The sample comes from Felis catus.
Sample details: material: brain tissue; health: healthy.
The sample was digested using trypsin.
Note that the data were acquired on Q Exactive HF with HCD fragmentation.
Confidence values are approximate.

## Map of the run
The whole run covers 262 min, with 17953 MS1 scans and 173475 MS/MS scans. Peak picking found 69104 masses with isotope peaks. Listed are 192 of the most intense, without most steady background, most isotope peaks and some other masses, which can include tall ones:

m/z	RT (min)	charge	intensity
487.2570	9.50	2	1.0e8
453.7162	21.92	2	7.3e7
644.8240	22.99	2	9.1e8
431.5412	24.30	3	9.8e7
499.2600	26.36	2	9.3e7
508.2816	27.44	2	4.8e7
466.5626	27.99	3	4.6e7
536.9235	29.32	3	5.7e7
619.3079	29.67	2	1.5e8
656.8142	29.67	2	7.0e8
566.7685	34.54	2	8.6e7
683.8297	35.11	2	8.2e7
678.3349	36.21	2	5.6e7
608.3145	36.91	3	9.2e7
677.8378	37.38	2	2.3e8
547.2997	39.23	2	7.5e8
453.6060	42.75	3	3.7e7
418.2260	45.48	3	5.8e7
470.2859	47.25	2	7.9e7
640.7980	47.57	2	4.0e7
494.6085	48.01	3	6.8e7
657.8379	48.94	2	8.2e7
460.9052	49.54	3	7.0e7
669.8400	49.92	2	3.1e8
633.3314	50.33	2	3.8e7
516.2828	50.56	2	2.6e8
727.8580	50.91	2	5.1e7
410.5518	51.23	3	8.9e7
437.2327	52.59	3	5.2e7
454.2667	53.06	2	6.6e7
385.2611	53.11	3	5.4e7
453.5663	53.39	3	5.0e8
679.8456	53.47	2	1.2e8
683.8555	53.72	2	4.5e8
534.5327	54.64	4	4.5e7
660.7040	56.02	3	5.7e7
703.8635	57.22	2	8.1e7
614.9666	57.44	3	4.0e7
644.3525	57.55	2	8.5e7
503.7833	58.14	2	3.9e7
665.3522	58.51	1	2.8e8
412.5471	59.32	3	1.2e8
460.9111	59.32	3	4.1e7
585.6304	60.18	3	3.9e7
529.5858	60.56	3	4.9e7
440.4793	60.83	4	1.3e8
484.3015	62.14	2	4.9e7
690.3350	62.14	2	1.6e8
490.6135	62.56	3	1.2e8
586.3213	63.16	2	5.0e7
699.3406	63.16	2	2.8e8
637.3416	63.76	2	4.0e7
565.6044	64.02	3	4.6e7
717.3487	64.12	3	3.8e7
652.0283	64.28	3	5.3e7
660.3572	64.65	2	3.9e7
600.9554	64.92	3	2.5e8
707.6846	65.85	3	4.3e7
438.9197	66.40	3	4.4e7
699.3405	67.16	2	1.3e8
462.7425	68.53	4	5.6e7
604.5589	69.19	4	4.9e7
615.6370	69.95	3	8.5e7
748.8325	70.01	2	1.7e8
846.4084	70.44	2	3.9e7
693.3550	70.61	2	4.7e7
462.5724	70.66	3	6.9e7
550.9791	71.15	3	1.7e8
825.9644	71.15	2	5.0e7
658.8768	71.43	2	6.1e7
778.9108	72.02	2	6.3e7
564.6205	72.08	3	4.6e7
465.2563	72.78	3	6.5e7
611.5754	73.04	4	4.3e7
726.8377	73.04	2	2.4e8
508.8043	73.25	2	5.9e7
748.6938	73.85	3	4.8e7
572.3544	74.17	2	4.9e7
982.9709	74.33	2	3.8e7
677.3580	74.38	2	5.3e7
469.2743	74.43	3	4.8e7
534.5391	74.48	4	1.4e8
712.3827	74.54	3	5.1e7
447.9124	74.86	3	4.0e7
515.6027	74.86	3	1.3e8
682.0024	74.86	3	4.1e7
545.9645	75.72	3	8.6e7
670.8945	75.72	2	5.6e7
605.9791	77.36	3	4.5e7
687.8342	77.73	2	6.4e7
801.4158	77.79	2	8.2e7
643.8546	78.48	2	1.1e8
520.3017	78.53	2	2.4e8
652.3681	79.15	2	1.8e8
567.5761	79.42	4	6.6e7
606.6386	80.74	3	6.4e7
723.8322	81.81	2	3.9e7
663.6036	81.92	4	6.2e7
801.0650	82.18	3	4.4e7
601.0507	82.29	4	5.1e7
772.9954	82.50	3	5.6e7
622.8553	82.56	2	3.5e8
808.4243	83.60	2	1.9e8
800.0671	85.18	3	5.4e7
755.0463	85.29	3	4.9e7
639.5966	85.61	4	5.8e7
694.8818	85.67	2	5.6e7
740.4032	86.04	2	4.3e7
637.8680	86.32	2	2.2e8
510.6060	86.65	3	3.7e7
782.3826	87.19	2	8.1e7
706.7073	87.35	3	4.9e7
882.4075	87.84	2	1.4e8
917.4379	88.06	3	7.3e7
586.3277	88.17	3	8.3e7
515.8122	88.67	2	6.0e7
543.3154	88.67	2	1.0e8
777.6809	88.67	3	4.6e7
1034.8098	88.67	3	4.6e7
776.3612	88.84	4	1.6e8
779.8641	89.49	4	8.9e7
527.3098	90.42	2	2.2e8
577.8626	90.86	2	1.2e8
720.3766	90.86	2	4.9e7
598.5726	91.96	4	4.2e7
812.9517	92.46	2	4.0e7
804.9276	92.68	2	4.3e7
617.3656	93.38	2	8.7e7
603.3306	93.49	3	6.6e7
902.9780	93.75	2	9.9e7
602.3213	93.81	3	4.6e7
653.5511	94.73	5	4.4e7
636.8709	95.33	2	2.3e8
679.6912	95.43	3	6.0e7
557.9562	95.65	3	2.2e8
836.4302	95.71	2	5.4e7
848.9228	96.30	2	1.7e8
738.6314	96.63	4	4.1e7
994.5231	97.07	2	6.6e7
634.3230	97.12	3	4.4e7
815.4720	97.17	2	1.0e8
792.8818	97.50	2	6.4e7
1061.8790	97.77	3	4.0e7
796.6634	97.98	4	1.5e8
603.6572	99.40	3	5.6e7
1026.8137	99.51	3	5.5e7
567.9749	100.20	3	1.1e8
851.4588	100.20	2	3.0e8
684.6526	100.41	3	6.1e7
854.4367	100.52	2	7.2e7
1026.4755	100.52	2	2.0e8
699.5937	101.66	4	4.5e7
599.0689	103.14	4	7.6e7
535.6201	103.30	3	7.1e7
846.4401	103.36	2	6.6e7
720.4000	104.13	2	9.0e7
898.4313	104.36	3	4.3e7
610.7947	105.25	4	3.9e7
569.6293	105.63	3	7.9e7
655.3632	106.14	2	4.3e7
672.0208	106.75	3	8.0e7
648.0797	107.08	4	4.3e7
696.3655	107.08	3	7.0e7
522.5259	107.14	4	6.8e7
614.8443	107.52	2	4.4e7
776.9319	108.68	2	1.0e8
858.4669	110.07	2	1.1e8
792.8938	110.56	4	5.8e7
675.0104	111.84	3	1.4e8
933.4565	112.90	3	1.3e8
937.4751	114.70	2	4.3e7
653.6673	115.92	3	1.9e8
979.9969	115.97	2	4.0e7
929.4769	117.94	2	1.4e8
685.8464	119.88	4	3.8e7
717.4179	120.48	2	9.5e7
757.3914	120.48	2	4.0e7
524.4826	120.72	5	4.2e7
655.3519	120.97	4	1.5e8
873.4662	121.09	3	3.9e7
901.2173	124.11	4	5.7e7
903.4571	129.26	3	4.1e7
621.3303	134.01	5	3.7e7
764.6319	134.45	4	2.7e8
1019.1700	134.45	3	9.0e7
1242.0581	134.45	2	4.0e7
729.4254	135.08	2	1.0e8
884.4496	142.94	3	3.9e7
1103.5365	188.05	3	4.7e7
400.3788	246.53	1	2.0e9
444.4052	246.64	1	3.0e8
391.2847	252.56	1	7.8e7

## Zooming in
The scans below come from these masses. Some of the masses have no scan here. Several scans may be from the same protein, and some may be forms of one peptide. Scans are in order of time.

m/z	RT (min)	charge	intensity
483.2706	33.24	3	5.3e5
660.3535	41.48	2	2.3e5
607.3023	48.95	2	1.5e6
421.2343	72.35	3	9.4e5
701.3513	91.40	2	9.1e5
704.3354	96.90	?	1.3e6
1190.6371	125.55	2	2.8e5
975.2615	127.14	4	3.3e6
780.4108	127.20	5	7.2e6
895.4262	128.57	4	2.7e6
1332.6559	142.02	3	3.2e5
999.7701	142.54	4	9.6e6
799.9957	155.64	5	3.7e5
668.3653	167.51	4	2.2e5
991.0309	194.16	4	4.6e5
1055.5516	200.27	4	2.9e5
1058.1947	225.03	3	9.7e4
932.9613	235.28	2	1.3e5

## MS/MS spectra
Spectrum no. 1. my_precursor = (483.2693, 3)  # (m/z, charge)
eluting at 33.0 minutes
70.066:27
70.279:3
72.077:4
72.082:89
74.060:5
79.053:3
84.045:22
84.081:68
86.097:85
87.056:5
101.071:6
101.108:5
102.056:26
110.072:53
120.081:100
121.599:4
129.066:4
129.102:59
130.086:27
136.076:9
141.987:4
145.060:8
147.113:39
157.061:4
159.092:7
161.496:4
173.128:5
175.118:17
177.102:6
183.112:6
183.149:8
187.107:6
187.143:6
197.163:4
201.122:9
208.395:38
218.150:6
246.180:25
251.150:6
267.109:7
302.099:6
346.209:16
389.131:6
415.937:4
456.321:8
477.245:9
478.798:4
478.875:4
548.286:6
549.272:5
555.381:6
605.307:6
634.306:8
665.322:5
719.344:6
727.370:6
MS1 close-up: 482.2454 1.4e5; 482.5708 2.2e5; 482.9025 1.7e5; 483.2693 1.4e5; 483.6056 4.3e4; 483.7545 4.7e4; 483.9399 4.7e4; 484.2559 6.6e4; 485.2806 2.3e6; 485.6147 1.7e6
Proposed sequence: KITLVSSGGGAMGAAK
P(correct): 0.99
Next best: none
Peak assignments: V immonium 72.082 | y1++ 74.060 | K-NH3 immonium 84.081 | L/I immonium 86.097 | a1 101.108 | b2++ 121.599 | y1-H2O 129.102 | y1-NH3 130.086 | y1 147.113 | y2-NH3 201.122 | y2 218.150 | y4 346.209 | b4 456.321 | y5 477.245 | y6 548.286 | b5 555.381 | y7 605.307 | y9 719.344

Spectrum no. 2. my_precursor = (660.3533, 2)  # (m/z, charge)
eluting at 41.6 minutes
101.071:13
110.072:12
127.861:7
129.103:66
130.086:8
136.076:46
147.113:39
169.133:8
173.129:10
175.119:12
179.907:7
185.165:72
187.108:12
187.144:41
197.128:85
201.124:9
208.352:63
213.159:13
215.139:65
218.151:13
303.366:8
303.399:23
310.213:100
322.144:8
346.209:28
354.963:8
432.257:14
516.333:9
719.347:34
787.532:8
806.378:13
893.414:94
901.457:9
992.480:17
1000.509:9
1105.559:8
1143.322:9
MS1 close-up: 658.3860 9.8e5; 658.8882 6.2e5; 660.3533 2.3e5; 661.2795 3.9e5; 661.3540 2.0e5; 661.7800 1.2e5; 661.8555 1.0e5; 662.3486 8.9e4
Against scan 1, the neutral mass is about 128.09 Da lighter. Recurring here: that scan's y1, y2, y4 and y9.
Proposed sequence: ITLVSSGGGAMGAAK
P(correct): 0.99
Next best: none
Peak assignments: y1-H2O 129.103 | y1-NH3 130.086 | y1 147.113 | internal-LV-CO 185.165 | internal-VS 187.108 | a2 187.144 | b2-H2O 197.128 | y2-NH3 201.124 | internal-LV 213.159 | b2 215.139 | y2 218.151 | b3-H2O 310.213 | y4 346.209 | y9 719.347 | y10 806.378 | y11 893.414 | y12 992.480 | y13 1105.559

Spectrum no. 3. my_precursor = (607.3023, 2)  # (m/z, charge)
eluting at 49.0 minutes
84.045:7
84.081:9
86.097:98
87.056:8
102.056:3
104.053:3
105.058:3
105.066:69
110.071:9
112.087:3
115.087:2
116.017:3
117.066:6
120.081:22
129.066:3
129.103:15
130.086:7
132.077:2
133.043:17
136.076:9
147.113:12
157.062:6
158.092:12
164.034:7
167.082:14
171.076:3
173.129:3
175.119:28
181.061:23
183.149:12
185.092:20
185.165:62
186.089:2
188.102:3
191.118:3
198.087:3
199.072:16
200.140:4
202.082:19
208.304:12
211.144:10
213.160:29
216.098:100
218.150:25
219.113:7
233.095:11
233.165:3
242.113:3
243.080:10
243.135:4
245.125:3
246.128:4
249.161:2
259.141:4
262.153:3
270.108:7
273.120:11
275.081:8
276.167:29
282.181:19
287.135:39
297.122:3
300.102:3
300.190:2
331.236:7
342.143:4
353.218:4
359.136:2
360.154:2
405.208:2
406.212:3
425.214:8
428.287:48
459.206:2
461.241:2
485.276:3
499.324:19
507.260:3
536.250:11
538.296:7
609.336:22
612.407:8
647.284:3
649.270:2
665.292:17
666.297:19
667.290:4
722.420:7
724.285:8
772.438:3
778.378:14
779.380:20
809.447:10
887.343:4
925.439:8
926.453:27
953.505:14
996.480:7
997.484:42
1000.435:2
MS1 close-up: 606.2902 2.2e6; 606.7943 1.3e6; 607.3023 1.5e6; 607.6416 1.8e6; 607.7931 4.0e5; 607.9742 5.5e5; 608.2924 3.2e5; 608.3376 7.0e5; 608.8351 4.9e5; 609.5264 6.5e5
Proposed sequence: EMGSSIALYSR
P(correct): 0.99
Next best: none
Peak assignments: E-H2O immonium 84.045 | L/I immonium 86.097 | a1 102.056 | M immonium 104.053 | R-NH3 immonium 112.087 | Y immonium 136.076 | y1-NH3 158.092 | y1 175.119 | a2 233.095 | b2-H2O 243.080 | y2-NH3 245.125 | y2 262.153 | b3-H2O 300.102 | y3 425.214 | y4 538.296 | y5 609.336 | y6 722.420 | y7 809.447 | y9 953.505

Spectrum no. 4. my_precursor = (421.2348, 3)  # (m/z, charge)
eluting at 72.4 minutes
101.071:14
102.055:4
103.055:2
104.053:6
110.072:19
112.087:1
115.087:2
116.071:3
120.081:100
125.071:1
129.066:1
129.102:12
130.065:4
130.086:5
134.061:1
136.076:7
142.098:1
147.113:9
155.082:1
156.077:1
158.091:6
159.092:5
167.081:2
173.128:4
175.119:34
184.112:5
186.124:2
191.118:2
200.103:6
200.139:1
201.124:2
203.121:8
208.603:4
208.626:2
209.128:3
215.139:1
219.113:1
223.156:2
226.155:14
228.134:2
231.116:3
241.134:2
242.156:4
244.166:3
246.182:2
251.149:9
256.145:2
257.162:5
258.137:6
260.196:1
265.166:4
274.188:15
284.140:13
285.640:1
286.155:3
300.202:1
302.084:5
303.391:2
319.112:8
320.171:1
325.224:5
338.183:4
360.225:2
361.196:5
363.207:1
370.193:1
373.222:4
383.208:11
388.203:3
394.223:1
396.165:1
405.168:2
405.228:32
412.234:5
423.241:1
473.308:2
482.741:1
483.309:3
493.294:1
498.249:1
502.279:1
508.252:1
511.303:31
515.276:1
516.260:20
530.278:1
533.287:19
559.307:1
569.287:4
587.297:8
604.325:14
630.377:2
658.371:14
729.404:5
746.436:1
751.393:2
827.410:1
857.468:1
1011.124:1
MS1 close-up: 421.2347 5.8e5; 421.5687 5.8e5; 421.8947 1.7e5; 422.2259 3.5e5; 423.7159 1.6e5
Proposed sequence: KPWVFAQMVR
P(correct): 0.99
Next best: none
Peak assignments: Q immonium 101.071 | M immonium 104.053 | R-NH3 immonium 112.087 | F immonium 120.081 | y1-NH3 158.091 | W immonium 159.092 | y1 175.119 | internal-FA-CO 191.118 | internal-AQ 200.103 | internal-MV-CO 203.121 | b2-NH3 209.128 | internal-FA 219.113 | b2 226.155 | internal-MV 231.116 | internal-PW-CO 256.145 | y2-NH3 257.162 | y2 274.188 | internal-PW 284.140 | internal-WV 286.155 | internal-PWV 383.208 | y3-NH3 388.203 | b3-H2O 394.223 | y3 405.228 | b3 412.234 | a4 483.309 | b4-H2O 493.294 | b4 511.303 | y4-H2O 515.276 | y4-NH3 516.260 | internal-PWVF 530.278 | y4 533.287 | y5-NH3 587.297 | y5 604.325 | a5 630.377 | b5 658.371 | b6 729.404 | y6 751.393 | b7 857.468

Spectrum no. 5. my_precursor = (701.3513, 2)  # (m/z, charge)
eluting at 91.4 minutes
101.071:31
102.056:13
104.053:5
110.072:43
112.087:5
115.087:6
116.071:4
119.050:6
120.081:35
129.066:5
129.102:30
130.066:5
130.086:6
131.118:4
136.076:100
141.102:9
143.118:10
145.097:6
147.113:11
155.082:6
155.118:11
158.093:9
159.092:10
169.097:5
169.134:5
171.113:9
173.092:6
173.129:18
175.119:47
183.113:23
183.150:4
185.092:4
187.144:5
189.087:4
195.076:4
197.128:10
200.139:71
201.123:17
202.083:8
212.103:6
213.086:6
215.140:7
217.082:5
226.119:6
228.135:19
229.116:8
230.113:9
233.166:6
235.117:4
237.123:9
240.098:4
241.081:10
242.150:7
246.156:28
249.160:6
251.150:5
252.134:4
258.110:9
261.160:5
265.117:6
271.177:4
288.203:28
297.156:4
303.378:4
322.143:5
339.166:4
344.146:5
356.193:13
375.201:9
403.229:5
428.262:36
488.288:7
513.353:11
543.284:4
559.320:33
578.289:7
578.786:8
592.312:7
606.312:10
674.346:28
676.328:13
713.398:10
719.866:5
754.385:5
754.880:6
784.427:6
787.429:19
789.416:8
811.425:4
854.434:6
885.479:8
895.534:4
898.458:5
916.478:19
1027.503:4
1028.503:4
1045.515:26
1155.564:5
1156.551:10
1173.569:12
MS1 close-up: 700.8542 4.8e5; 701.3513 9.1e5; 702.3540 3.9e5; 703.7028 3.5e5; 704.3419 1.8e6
Proposed sequence: NLQEEIDALEAR isolated at M+1
P(correct): 0.90
Next best: none
Peak assignments: Q immonium 101.071 | E immonium 102.056 | R-NH3 immonium 112.087 | y1-NH3 158.093 | y1 175.119 | a2 200.139 | b2 228.135 | y2 246.156 | b3-NH3 339.166 | b3 356.193 | y3 375.201 | y4 488.288 | y5 559.320 | y10-H2O++ 578.289 | y10-NH3++ 578.786 | y6 674.346 | y7 787.429 | y8-H2O 898.458 | y8 916.478 | y9-H2O 1027.503 | y9-NH3 1028.503 | y9 1045.515 | b10 1155.564 | y10-NH3 1156.551 | y10 1173.569

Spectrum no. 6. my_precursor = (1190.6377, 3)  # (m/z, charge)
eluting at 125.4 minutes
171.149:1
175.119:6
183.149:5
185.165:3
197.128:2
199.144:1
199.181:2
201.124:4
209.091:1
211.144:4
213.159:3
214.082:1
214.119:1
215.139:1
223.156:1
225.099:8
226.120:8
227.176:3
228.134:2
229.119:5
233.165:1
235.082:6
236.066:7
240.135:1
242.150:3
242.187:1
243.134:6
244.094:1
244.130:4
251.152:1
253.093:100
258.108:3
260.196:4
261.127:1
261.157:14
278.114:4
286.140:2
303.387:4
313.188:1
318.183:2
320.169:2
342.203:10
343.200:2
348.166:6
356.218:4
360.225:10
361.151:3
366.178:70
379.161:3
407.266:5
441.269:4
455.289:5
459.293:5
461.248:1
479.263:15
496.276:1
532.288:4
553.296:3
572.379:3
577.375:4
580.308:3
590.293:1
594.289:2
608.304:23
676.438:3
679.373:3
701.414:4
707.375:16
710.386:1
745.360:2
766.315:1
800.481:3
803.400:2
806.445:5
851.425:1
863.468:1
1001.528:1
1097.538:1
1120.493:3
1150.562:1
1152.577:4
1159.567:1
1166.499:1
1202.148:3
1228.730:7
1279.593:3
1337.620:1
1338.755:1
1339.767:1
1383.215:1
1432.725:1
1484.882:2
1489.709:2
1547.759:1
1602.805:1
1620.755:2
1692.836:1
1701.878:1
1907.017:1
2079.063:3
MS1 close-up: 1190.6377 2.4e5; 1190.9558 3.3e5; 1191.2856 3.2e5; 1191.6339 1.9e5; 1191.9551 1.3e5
Proposed sequence: DHIIEVVGSSMPLIGDHQDEDKQLIVELVVNK
P(correct): 0.90
Next best: none
Peak assignments: internal-VV-CO 171.149 | internal-PL-CO 183.149 | internal-IV-CO 185.165 | internal-VV 199.144 | internal-II-CO 199.181 | internal-EV-CO 201.124 | internal-PL 211.144 | internal-IV 213.159 | internal-VN 214.119 | internal-IE-CO 215.139 | internal-HI-CO 223.156 | a2 225.099 | internal-II 227.176 | internal-EV 229.119 | b2-H2O 235.082 | b4++ 240.135 | internal-QL 242.150 | internal-IE 243.134 | internal-QD 244.094 | y2-NH3 244.130 | internal-HI 251.152 | b2 253.093 | y2 261.157 | internal-IGD 286.140 | internal-VVN 313.188 | internal-IEV 342.203 | y3-NH3 343.200 | b3-H2O 348.166 | internal-IIE 356.218 | y3 360.225 | b3 366.178 | internal-IEVV 441.269 | internal-IIEV 455.289 | y4 459.293 | b4-H2O 461.248 | b4 479.263 | internal-PLIGD 496.276 | y5 572.379 | a5 580.308 | b5-H2O 590.293 | b5 608.304 | y6 701.414 | b6 707.375 | y7 800.481 | b7 806.445 | b8 863.468 | b11-H2O 1150.562 | b28-NH3++ 1547.759 | y16 1907.017 | y18 2079.063
Probable co-eluting peptide: YNTFGEALKQPDGIAVVGIFLK, 2+, precursor 1190.63. Ions: y2 260.196 | b2 278.114 | b3 379.161 | y3 407.266 | y5 577.375 | y6 676.438 | b10 1152.577 | y12 1228.730 | y14 1484.882

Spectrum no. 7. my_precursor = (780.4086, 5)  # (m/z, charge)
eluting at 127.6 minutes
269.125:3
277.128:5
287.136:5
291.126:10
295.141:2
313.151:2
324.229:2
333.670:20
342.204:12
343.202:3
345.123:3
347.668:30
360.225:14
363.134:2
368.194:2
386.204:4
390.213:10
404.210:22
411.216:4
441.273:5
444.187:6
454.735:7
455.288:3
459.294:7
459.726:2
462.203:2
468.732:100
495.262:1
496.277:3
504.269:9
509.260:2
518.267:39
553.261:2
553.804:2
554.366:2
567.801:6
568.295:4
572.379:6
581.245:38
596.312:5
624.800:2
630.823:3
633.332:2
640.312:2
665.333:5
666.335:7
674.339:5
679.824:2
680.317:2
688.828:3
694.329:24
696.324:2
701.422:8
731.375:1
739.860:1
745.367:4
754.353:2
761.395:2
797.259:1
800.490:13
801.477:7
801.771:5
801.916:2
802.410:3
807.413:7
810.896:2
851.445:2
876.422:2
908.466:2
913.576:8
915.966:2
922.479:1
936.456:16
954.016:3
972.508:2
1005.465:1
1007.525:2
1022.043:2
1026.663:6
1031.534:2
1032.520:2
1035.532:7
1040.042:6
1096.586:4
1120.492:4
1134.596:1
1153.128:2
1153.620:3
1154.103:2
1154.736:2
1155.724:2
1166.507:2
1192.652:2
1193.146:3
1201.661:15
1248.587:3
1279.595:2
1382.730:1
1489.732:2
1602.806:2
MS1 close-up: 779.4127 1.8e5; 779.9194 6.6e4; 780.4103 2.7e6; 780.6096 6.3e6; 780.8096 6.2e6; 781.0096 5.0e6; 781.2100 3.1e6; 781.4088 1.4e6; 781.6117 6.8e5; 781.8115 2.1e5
Against scan 6, the neutral mass is about 328.12 Da heavier. Shared peaks include that scan's y3, y4, y5, y6 and y7.
Proposed sequence: DGRDHIIEVVGSSMPLIGDHQDEDKQLIVELVVNK
P(correct): 0.99
Next best: none
Peak assignments: b5++ 291.126 | internal-PLI 324.229 | internal-IEV 342.204 | y3-NH3 343.202 | b6++ 347.668 | y3 360.225 | internal-GSSM 363.134 | b7++ 404.210 | internal-IEVV 441.273 | b4 444.187 | internal-IIEV 455.288 | y4 459.294 | b8-H2O++ 459.726 | b8++ 468.732 | internal-PLIGD 496.277 | b9-H2O++ 509.260 | b9++ 518.267 | b10++ 567.801 | y5 572.379 | b5 581.245 | b11++ 596.312 | b12-H2O++ 630.823 | a6 666.335 | b13-H2O++ 674.339 | b6 694.329 | y6 701.422 | b14-H2O++ 739.860 | y7 800.490 | b7 807.413 | a8 908.466 | y8 913.576 | b8 936.456 | y16++ 954.016 | a9 1007.525 | y9 1026.663 | y18-NH3++ 1031.534 | b9 1035.532 | y18++ 1040.042 | y19++ 1096.586 | b10 1134.596 | y20++ 1153.128 | y21-H2O++ 1192.652 | y21-NH3++ 1193.146 | y21++ 1201.661 | y25++ 1382.730

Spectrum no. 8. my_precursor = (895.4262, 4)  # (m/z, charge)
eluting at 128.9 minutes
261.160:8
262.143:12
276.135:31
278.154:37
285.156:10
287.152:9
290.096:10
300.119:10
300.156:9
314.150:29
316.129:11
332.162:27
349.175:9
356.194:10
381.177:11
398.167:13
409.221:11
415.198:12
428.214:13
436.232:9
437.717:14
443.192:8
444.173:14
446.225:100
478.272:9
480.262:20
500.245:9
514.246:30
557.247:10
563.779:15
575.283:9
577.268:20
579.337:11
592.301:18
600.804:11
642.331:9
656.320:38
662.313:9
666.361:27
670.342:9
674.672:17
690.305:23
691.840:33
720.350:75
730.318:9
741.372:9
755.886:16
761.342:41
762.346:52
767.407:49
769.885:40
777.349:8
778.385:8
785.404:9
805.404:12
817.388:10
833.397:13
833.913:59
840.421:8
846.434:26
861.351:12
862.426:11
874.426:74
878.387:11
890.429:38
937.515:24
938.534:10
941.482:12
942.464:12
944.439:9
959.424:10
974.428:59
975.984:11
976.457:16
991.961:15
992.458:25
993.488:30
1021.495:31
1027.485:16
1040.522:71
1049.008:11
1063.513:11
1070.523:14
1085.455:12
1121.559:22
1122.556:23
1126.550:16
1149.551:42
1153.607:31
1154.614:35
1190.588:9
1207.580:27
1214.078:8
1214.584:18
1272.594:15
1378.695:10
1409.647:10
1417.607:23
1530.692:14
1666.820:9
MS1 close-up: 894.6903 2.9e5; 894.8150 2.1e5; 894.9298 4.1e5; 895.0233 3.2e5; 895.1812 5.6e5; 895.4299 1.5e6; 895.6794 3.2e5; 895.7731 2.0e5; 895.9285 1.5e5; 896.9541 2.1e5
Proposed sequence: no reliable match

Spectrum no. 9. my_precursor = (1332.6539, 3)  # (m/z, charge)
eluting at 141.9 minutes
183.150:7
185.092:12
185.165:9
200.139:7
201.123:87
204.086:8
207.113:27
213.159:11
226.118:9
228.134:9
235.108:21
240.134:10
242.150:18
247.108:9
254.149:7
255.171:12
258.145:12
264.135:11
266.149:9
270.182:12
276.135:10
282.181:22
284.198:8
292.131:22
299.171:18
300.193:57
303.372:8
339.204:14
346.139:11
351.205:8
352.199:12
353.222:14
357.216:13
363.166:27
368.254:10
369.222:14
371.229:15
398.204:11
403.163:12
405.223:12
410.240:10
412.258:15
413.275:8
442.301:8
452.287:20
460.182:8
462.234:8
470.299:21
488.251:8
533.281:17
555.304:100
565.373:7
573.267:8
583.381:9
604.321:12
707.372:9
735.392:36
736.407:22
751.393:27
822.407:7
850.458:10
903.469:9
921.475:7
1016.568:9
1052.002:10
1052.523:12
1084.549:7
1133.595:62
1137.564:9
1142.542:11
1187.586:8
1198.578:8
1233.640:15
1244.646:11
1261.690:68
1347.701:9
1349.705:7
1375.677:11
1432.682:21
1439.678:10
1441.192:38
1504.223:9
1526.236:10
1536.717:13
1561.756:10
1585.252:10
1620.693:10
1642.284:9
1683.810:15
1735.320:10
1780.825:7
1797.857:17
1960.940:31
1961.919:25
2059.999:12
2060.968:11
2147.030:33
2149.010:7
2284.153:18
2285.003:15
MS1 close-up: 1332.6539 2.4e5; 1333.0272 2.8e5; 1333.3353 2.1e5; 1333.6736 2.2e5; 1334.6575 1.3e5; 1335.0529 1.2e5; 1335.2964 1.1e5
Relative to scan 4, this peptide measures about 2734.26 Da heavier. Shared peaks include scan 4's y3, y4, y5 and y6.
Proposed sequence: SLVIGLQYAGIPSVNSLHSVYNFC(cam)DKPWVFAQMVR
P(correct): 0.90
Next best: none
Peak assignments: internal-PS 185.092 | internal-LV-CO 185.165 | b2 201.123 | internal-LV 213.159 | internal-LQ 242.150 | internal-QY-CO 264.135 | internal-VIG 270.182 | b3-H2O 282.181 | internal-IGL 284.198 | internal-QY 292.131 | internal-GLQ 299.171 | b3 300.193 | internal-AGIP 339.204 | internal-PSVN 398.204 | y3 405.223 | internal-IGLQ 412.258 | b4 413.275 | a5 442.301 | b5-H2O 452.287 | internal-GLQY 462.234 | b5 470.299 | y4 533.281 | b6-H2O 565.373 | b6 583.381 | y5 604.321 | y6 751.393 | y7 850.458 | y9 1133.595 | y18++ 1142.542 | y10-NH3 1244.646 | y10 1261.690 | y24-NH3++ 1432.682 | y24++ 1441.192 | y26++ 1526.236 | y12 1536.717 | y27++ 1561.756 | y13 1683.810 | y14-NH3 1780.825 | y14 1797.857 | y15 1960.940 | y16 2059.999 | y17 2147.030
Probable co-eluting peptide: SFQYADIYEQMMLTGLGPAC(cam)PTREPPLGAAGDWPPR, 3+, precursor 1331.65. Ions: b2 235.108 | b3 363.166 | y3 369.222 | y4 555.304 | y12 1233.640

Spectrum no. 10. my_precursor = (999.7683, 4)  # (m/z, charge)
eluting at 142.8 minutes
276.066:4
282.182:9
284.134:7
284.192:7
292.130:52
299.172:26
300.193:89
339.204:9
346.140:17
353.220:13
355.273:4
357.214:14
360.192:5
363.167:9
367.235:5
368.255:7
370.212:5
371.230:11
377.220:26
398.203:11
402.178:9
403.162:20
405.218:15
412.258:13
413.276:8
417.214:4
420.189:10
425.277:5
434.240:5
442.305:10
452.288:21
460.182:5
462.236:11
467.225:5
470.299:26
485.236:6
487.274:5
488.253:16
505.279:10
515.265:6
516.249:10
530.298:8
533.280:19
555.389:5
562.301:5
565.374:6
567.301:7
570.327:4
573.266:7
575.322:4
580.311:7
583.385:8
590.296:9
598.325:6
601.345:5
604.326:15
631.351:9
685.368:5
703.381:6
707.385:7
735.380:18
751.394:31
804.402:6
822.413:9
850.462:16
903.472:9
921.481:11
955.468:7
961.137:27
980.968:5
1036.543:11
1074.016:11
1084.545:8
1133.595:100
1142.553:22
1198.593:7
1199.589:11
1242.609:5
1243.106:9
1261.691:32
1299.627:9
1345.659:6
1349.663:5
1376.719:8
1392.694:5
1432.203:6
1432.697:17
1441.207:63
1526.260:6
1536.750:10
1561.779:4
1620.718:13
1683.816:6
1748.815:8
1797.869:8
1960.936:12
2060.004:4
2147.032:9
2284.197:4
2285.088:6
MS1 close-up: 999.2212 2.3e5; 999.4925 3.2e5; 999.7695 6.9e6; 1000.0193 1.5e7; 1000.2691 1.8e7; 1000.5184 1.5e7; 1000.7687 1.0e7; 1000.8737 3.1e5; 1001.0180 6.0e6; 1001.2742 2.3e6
The same neutral mass as scan 9, at another charge. Recurring here: scan 9's y14, y15, y16, y17, y18++, y24++, y26++ and y27++.
Proposed sequence: SLVIGLQYAGIPSVNSLHSVYNFC(cam)DKPWVFAQMVR
P(correct): 0.99
Next best: none
Peak assignments: internal-C(cam)D 276.066 | b3-H2O 282.182 | internal-QY 292.130 | internal-GLQ 299.172 | b3 300.193 | internal-AGIP 339.204 | internal-QYA 363.167 | internal-PSVN 398.203 | internal-IGLQ 412.258 | b4 413.276 | internal-QYAG 420.189 | a5 442.305 | b5-H2O 452.288 | internal-GLQY 462.236 | b5 470.299 | internal-PSVNS 485.236 | a6 555.389 | b6-H2O 565.374 | y9++ 567.301 | b6 583.385 | internal-PSVNSL 598.325 | y5 604.326 | y10++ 631.351 | y6 751.394 | y7 850.462 | y24+++ 961.137 | y15++ 980.968 | y8 1036.543 | y17++ 1074.016 | y9 1133.595 | y18++ 1142.553 | y20++ 1242.609 | y20++ M+1 1243.106 | y10 1261.691 | y21++ 1299.627 | y11 1376.719 | y24-NH3++ 1432.697 | y24++ 1441.207 | y26++ 1526.260 | y12 1536.750 | y27++ 1561.779 | y13 1683.816 | y14 1797.869 | y15 1960.936 | y16 2060.004 | y17 2147.032

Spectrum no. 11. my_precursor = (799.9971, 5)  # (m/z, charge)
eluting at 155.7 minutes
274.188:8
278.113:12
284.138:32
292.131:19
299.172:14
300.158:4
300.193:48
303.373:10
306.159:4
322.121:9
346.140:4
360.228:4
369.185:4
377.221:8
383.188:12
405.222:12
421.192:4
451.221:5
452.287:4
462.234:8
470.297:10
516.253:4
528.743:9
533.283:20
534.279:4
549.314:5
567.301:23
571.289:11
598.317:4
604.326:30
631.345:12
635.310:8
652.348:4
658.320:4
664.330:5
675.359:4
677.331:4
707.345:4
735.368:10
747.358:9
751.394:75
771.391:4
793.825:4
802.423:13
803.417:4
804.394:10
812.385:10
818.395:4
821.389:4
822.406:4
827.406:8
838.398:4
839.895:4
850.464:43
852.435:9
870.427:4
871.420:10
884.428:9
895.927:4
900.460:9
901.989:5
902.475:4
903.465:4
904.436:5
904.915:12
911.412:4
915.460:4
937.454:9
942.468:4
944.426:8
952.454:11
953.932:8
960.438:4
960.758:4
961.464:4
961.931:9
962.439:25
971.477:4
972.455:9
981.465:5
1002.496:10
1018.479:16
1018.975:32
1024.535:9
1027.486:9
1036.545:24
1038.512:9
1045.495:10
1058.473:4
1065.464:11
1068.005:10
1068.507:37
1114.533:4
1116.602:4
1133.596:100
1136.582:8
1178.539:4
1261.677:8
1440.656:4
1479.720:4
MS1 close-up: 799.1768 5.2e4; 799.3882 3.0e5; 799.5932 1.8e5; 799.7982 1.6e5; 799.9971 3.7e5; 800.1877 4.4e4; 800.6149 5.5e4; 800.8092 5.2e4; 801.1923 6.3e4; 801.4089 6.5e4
The same neutral mass as scan 9, in a different charge state, but 14 min later. Shared peaks include that scan's b5, y3, y4, y5, y6, y7, y9 and y10.
Proposed sequence: SLVIGLQYAGIPSVNSLHSVYNFC(cam)DKPWVFAQMVR
P(correct): 0.90
Next best: none
Peak assignments: y2 274.188 | internal-YAG 292.131 | internal-GLQ 299.172 | b3 300.193 | y3 405.222 | b5-H2O 452.287 | internal-GLQY 462.234 | b5 470.297 | y4-NH3 516.253 | y4 533.283 | y9++ 567.301 | internal-PSVNSL 598.317 | y5 604.326 | y10++ 631.345 | y6 751.394 | y7 850.464 | y15-NH3++ 972.455 | y8 1036.545 | y9 1133.596 | y10 1261.677

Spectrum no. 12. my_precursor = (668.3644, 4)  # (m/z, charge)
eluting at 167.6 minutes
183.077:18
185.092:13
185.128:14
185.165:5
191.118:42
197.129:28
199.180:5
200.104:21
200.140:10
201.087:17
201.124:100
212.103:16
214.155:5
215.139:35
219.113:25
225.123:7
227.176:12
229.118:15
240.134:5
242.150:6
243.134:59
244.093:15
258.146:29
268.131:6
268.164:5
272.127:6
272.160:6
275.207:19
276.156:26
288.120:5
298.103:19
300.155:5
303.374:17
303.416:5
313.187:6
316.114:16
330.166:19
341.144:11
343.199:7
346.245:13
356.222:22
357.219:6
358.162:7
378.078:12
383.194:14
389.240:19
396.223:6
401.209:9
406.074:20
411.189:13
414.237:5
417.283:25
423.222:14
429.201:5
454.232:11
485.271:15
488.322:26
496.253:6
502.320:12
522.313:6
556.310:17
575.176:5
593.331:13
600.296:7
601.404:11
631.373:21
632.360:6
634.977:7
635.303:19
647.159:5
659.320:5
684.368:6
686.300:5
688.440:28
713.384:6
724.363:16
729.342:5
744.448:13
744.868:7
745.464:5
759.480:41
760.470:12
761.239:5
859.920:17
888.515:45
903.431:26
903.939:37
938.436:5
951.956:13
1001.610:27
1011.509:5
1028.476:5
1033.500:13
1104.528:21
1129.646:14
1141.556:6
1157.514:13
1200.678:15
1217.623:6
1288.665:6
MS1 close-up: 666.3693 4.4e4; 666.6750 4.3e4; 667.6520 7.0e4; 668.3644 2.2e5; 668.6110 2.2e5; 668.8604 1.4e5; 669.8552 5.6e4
Proposed sequence: SLEADLEDLKDQIAQLEASLAAAKK
P(correct): 0.99
Next best: none
Peak assignments: b2 201.124 | internal-ASL 272.160 | y2 275.207 | internal-EAS 288.120 | internal-EAD-H2O 298.103 | internal-ADL 300.155 | internal-QIA 313.187 | internal-EAD 316.114 | b3 330.166 | internal-ASLA 343.199 | y3 346.245 | internal-DLE 358.162 | b4-H2O 383.194 | b4 401.209 | y4 417.283 | internal-LEAD 429.201 | internal-LKDQ 485.271 | y5 488.322 | y6 601.404 | y7 688.440 | y8 759.480 | y9 888.515 | y10 1001.610 | y11 1129.646 | y12 1200.678

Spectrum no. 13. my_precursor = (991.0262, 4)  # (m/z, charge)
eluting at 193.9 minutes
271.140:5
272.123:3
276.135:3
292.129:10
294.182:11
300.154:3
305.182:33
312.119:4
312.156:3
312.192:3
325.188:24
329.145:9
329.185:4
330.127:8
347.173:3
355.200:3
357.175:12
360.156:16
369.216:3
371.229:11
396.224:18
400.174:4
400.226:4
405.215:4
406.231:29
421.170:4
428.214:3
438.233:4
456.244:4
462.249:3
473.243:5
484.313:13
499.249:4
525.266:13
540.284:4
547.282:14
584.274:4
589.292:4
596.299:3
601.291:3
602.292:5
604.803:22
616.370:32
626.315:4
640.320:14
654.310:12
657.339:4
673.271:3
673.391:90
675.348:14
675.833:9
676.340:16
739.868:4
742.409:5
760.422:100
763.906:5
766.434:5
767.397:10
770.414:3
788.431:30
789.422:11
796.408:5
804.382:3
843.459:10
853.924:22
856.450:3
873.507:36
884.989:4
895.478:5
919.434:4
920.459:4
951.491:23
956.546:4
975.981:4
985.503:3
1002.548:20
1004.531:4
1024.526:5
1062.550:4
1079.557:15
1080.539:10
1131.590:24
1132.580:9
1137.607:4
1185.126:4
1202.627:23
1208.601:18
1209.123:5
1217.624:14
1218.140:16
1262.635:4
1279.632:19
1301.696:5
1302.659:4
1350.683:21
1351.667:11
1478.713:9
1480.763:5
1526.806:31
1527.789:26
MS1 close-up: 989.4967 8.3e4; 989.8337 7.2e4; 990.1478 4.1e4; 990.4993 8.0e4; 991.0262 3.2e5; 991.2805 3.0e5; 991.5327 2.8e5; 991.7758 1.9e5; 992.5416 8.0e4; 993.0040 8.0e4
Proposed sequence: KAEAFQLYQEAAQLDMLLEKLPQVAEEISGPLTSAK isolated at M+1
P(correct): 0.98
Next best: none
Peak assignments: internal-AAQ 271.140 | internal-AEA 272.123 | internal-FQ 276.135 | internal-YQ 292.129 | internal-PLT-H2O 294.182 | internal-VAE 300.154 | y3 305.182 | b3-NH3 312.156 | internal-PLT 312.192 | internal-PQV 325.188 | internal-QEA 329.145 | b3 329.185 | internal-AFQ 347.173 | internal-ISGP 355.200 | internal-QLD 357.175 | internal-LDM 360.156 | internal-GPLT 369.216 | internal-LEK 371.229 | internal-PQVA 396.224 | b4 400.226 | internal-QLY 405.215 | y4 406.231 | internal-YQE 421.170 | internal-AQLD 428.214 | internal-LDML 473.243 | internal-LLEK 484.313 | internal-PQVAE 525.266 | b9++ 540.284 | b5 547.282 | b10-NH3++ 596.299 | b10++ 604.803 | y6 616.370 | b11++ 640.320 | internal-PQVAEE 654.310 | b6-H2O 657.339 | y7 673.391 | b6 675.348 | b12++ 675.833 | b12++ M+1 676.340 | b13++ 739.868 | y8-H2O 742.409 | y8 760.422 | y15++ 763.906 | b7-H2O 770.414 | b7 788.431 | b14++ 796.408 | b15++ 853.924 | y9 873.507 | b16++ 919.434 | b8 951.491 | b17++ 975.981 | y10 1002.548 | b9 1079.557 | y11 1131.590 | y22++ 1185.126 | y12 1202.627 | b10 1208.601 | b21-NH3++ 1209.123 | b21++ 1217.624 | b11 1279.632 | y13 1301.696 | b12 1350.683 | b13 1478.713 | y15 1526.806

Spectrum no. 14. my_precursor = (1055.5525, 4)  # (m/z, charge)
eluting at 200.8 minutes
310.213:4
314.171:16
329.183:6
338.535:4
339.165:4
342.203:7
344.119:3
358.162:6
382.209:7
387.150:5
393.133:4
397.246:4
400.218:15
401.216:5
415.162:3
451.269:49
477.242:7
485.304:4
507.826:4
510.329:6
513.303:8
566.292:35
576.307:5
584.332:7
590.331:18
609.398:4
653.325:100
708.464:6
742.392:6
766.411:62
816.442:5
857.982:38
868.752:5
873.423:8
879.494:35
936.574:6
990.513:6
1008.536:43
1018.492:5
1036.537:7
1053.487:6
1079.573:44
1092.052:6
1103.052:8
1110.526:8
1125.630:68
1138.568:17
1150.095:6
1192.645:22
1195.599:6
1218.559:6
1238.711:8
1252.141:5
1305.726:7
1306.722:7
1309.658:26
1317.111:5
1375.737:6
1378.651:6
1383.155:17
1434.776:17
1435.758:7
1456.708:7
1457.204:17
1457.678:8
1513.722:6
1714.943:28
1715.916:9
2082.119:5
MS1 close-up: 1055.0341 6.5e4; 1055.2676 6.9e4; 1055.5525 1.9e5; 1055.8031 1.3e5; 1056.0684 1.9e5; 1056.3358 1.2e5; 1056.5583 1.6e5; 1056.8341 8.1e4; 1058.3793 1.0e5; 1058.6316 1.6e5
Proposed sequence: ALSQLAEVEEKIEQ(deam)LHQEQANNDFFLLAELLSDYIR isolated at M+1
P(correct): 0.25
Next best: ALSQLAEVEEKIEQLHQ(deam)EQANNDFFLLAELLSDYIR isolated at M+1 (0.25); ALSQLAEVEEKIEQLHQEQANNDFFLLAELLSDYIR isolated at M+2 (0.20); ALSQLAEVEEKIEQLHQEQ(deam)ANNDFFLLAELLSDYIR isolated at M+1 (0.20)
Deamidation and a 13C precursor both add about 1 Da.
Peak assignments (best match): internal-LAE 314.171 | internal-LSQ 329.183 | internal-NND 344.119 | internal-EVE 358.162 | b4-H2O 382.209 | b4 400.218 | y3 451.269 | a5 485.304 | b5 513.303 | y4 566.292 | b6 584.332 | y5 653.325 | y6 766.411 | y7 879.494 | y8-H2O 990.513 | y8 1008.536 | y9 1079.573 | b19++ 1103.052 | b20++ 1138.568 | y10 1192.645 | b21++ 1195.599 | y11 1305.726 | y11 M+1 1306.722 | y12-H2O 1434.776 | y12-NH3 1435.758 | b25++ 1457.204 | b26++ 1513.722

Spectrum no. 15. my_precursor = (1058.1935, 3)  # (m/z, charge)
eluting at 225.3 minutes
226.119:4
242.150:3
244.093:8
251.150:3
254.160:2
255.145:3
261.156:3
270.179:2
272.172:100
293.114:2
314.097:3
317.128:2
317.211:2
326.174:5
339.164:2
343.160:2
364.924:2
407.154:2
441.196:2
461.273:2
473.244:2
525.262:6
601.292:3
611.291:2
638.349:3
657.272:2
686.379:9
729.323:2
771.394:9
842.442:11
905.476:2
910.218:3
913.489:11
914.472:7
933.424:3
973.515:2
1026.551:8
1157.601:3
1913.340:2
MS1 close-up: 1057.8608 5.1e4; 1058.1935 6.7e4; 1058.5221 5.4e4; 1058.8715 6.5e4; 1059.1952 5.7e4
Proposed sequence: DSEPDLAQLLVDQIYENAMIAAGLVDDPR isolated at M+1
P(correct): 0.75
Next best: DSEPDLAQLLVDQIYEN(deam)AMIAAGLVDDPR (0.10)
Deamidation and a 13C precursor both add about 1 Da.
Peak assignments (best match): internal-QL 242.150 | internal-DQ 244.093 | y2-H2O 254.160 | y2-NH3 255.145 | internal-GLV 270.179 | y2 272.172 | internal-YE 293.114 | b3-H2O 314.097 | internal-NAM 317.128 | internal-VDQ 343.160 | internal-YEN 407.154 | y5 601.292 | internal-PDLAQL 638.349 | b6 657.272 | y7 771.394 | y8 842.442 | y9 913.489 | y10 1026.551 | y11 1157.601

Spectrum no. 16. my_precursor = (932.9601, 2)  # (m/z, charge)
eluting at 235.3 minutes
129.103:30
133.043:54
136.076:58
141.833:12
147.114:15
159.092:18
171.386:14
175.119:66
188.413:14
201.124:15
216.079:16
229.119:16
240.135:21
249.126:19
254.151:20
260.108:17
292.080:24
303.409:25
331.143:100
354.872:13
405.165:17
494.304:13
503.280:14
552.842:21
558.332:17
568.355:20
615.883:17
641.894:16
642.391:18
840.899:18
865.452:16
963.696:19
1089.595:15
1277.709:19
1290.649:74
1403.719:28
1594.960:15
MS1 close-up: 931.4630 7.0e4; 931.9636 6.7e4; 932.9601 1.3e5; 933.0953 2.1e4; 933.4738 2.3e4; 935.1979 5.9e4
Proposed sequence: no confident match

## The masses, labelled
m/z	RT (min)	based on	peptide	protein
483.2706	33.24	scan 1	KITLVSSGGGAMGAAK	FLOT1
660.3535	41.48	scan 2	ITLVSSGGGAMGAAK	FLOT1
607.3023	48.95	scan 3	EMGSSIALYSR	TRAP1
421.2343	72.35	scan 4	KPWVFAQMVR	SYN1
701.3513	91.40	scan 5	NLQEEIDALEAR isolated at M+1	PFDN4
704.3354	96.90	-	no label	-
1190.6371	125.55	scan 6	DHIIEVVGSSMPLIGDHQDEDKQLIVELVVNK	SYN1
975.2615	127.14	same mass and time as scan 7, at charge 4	DGRDHIIEVVGSSMPLIGDHQDEDKQLIVELVVNK	SYN1
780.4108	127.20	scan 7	DGRDHIIEVVGSSMPLIGDHQDEDKQLIVELVVNK	SYN1
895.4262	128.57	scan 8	no label	-
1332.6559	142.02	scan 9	SLVIGLQYAGIPSVNSLHSVYNFC(cam)DKPWVFAQMVR	SYN1
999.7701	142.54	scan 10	SLVIGLQYAGIPSVNSLHSVYNFC(cam)DKPWVFAQMVR	SYN1
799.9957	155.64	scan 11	SLVIGLQYAGIPSVNSLHSVYNFC(cam)DKPWVFAQMVR	SYN1
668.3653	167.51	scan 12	SLEADLEDLKDQIAQLEASLAAAKK	LMNB1
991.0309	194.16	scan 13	KAEAFQLYQEAAQLDMLLEKLPQVAEEISGPLTSAK isolated at M+1	FLOT1
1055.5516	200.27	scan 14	ALSQLAEVEEKIEQ(deam)LHQEQANNDFFLLAELLSDYIR isolated at M+1 (uncertain)	SNX1
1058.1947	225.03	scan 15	DSEPDLAQLLVDQIYENAMIAAGLVDDPR isolated at M+1 (uncertain)	TRAP1
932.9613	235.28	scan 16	no label	-

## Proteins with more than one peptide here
- Scans 1, 2 and 13: 3 peptides of Flotillin (FLOT1, A0ABI8A189). These scans cover residues 341-392 of its 427 residues.
- Scans 3 and 15: 2 peptides of Histidine kinase/HSP90-like ATPase domain-containing protein (TRAP1, A0ABI7WSF0). These scans cover residues 372-382 and 673-701 of its 718 residues.
- Scans 4, 6, 7, 9, 10 and 11: 4 peptides of Synapsin-1 (SYN1, A0ABI7VZJ9). These scans cover residues 200-234 and 379-413 of its 706 residues.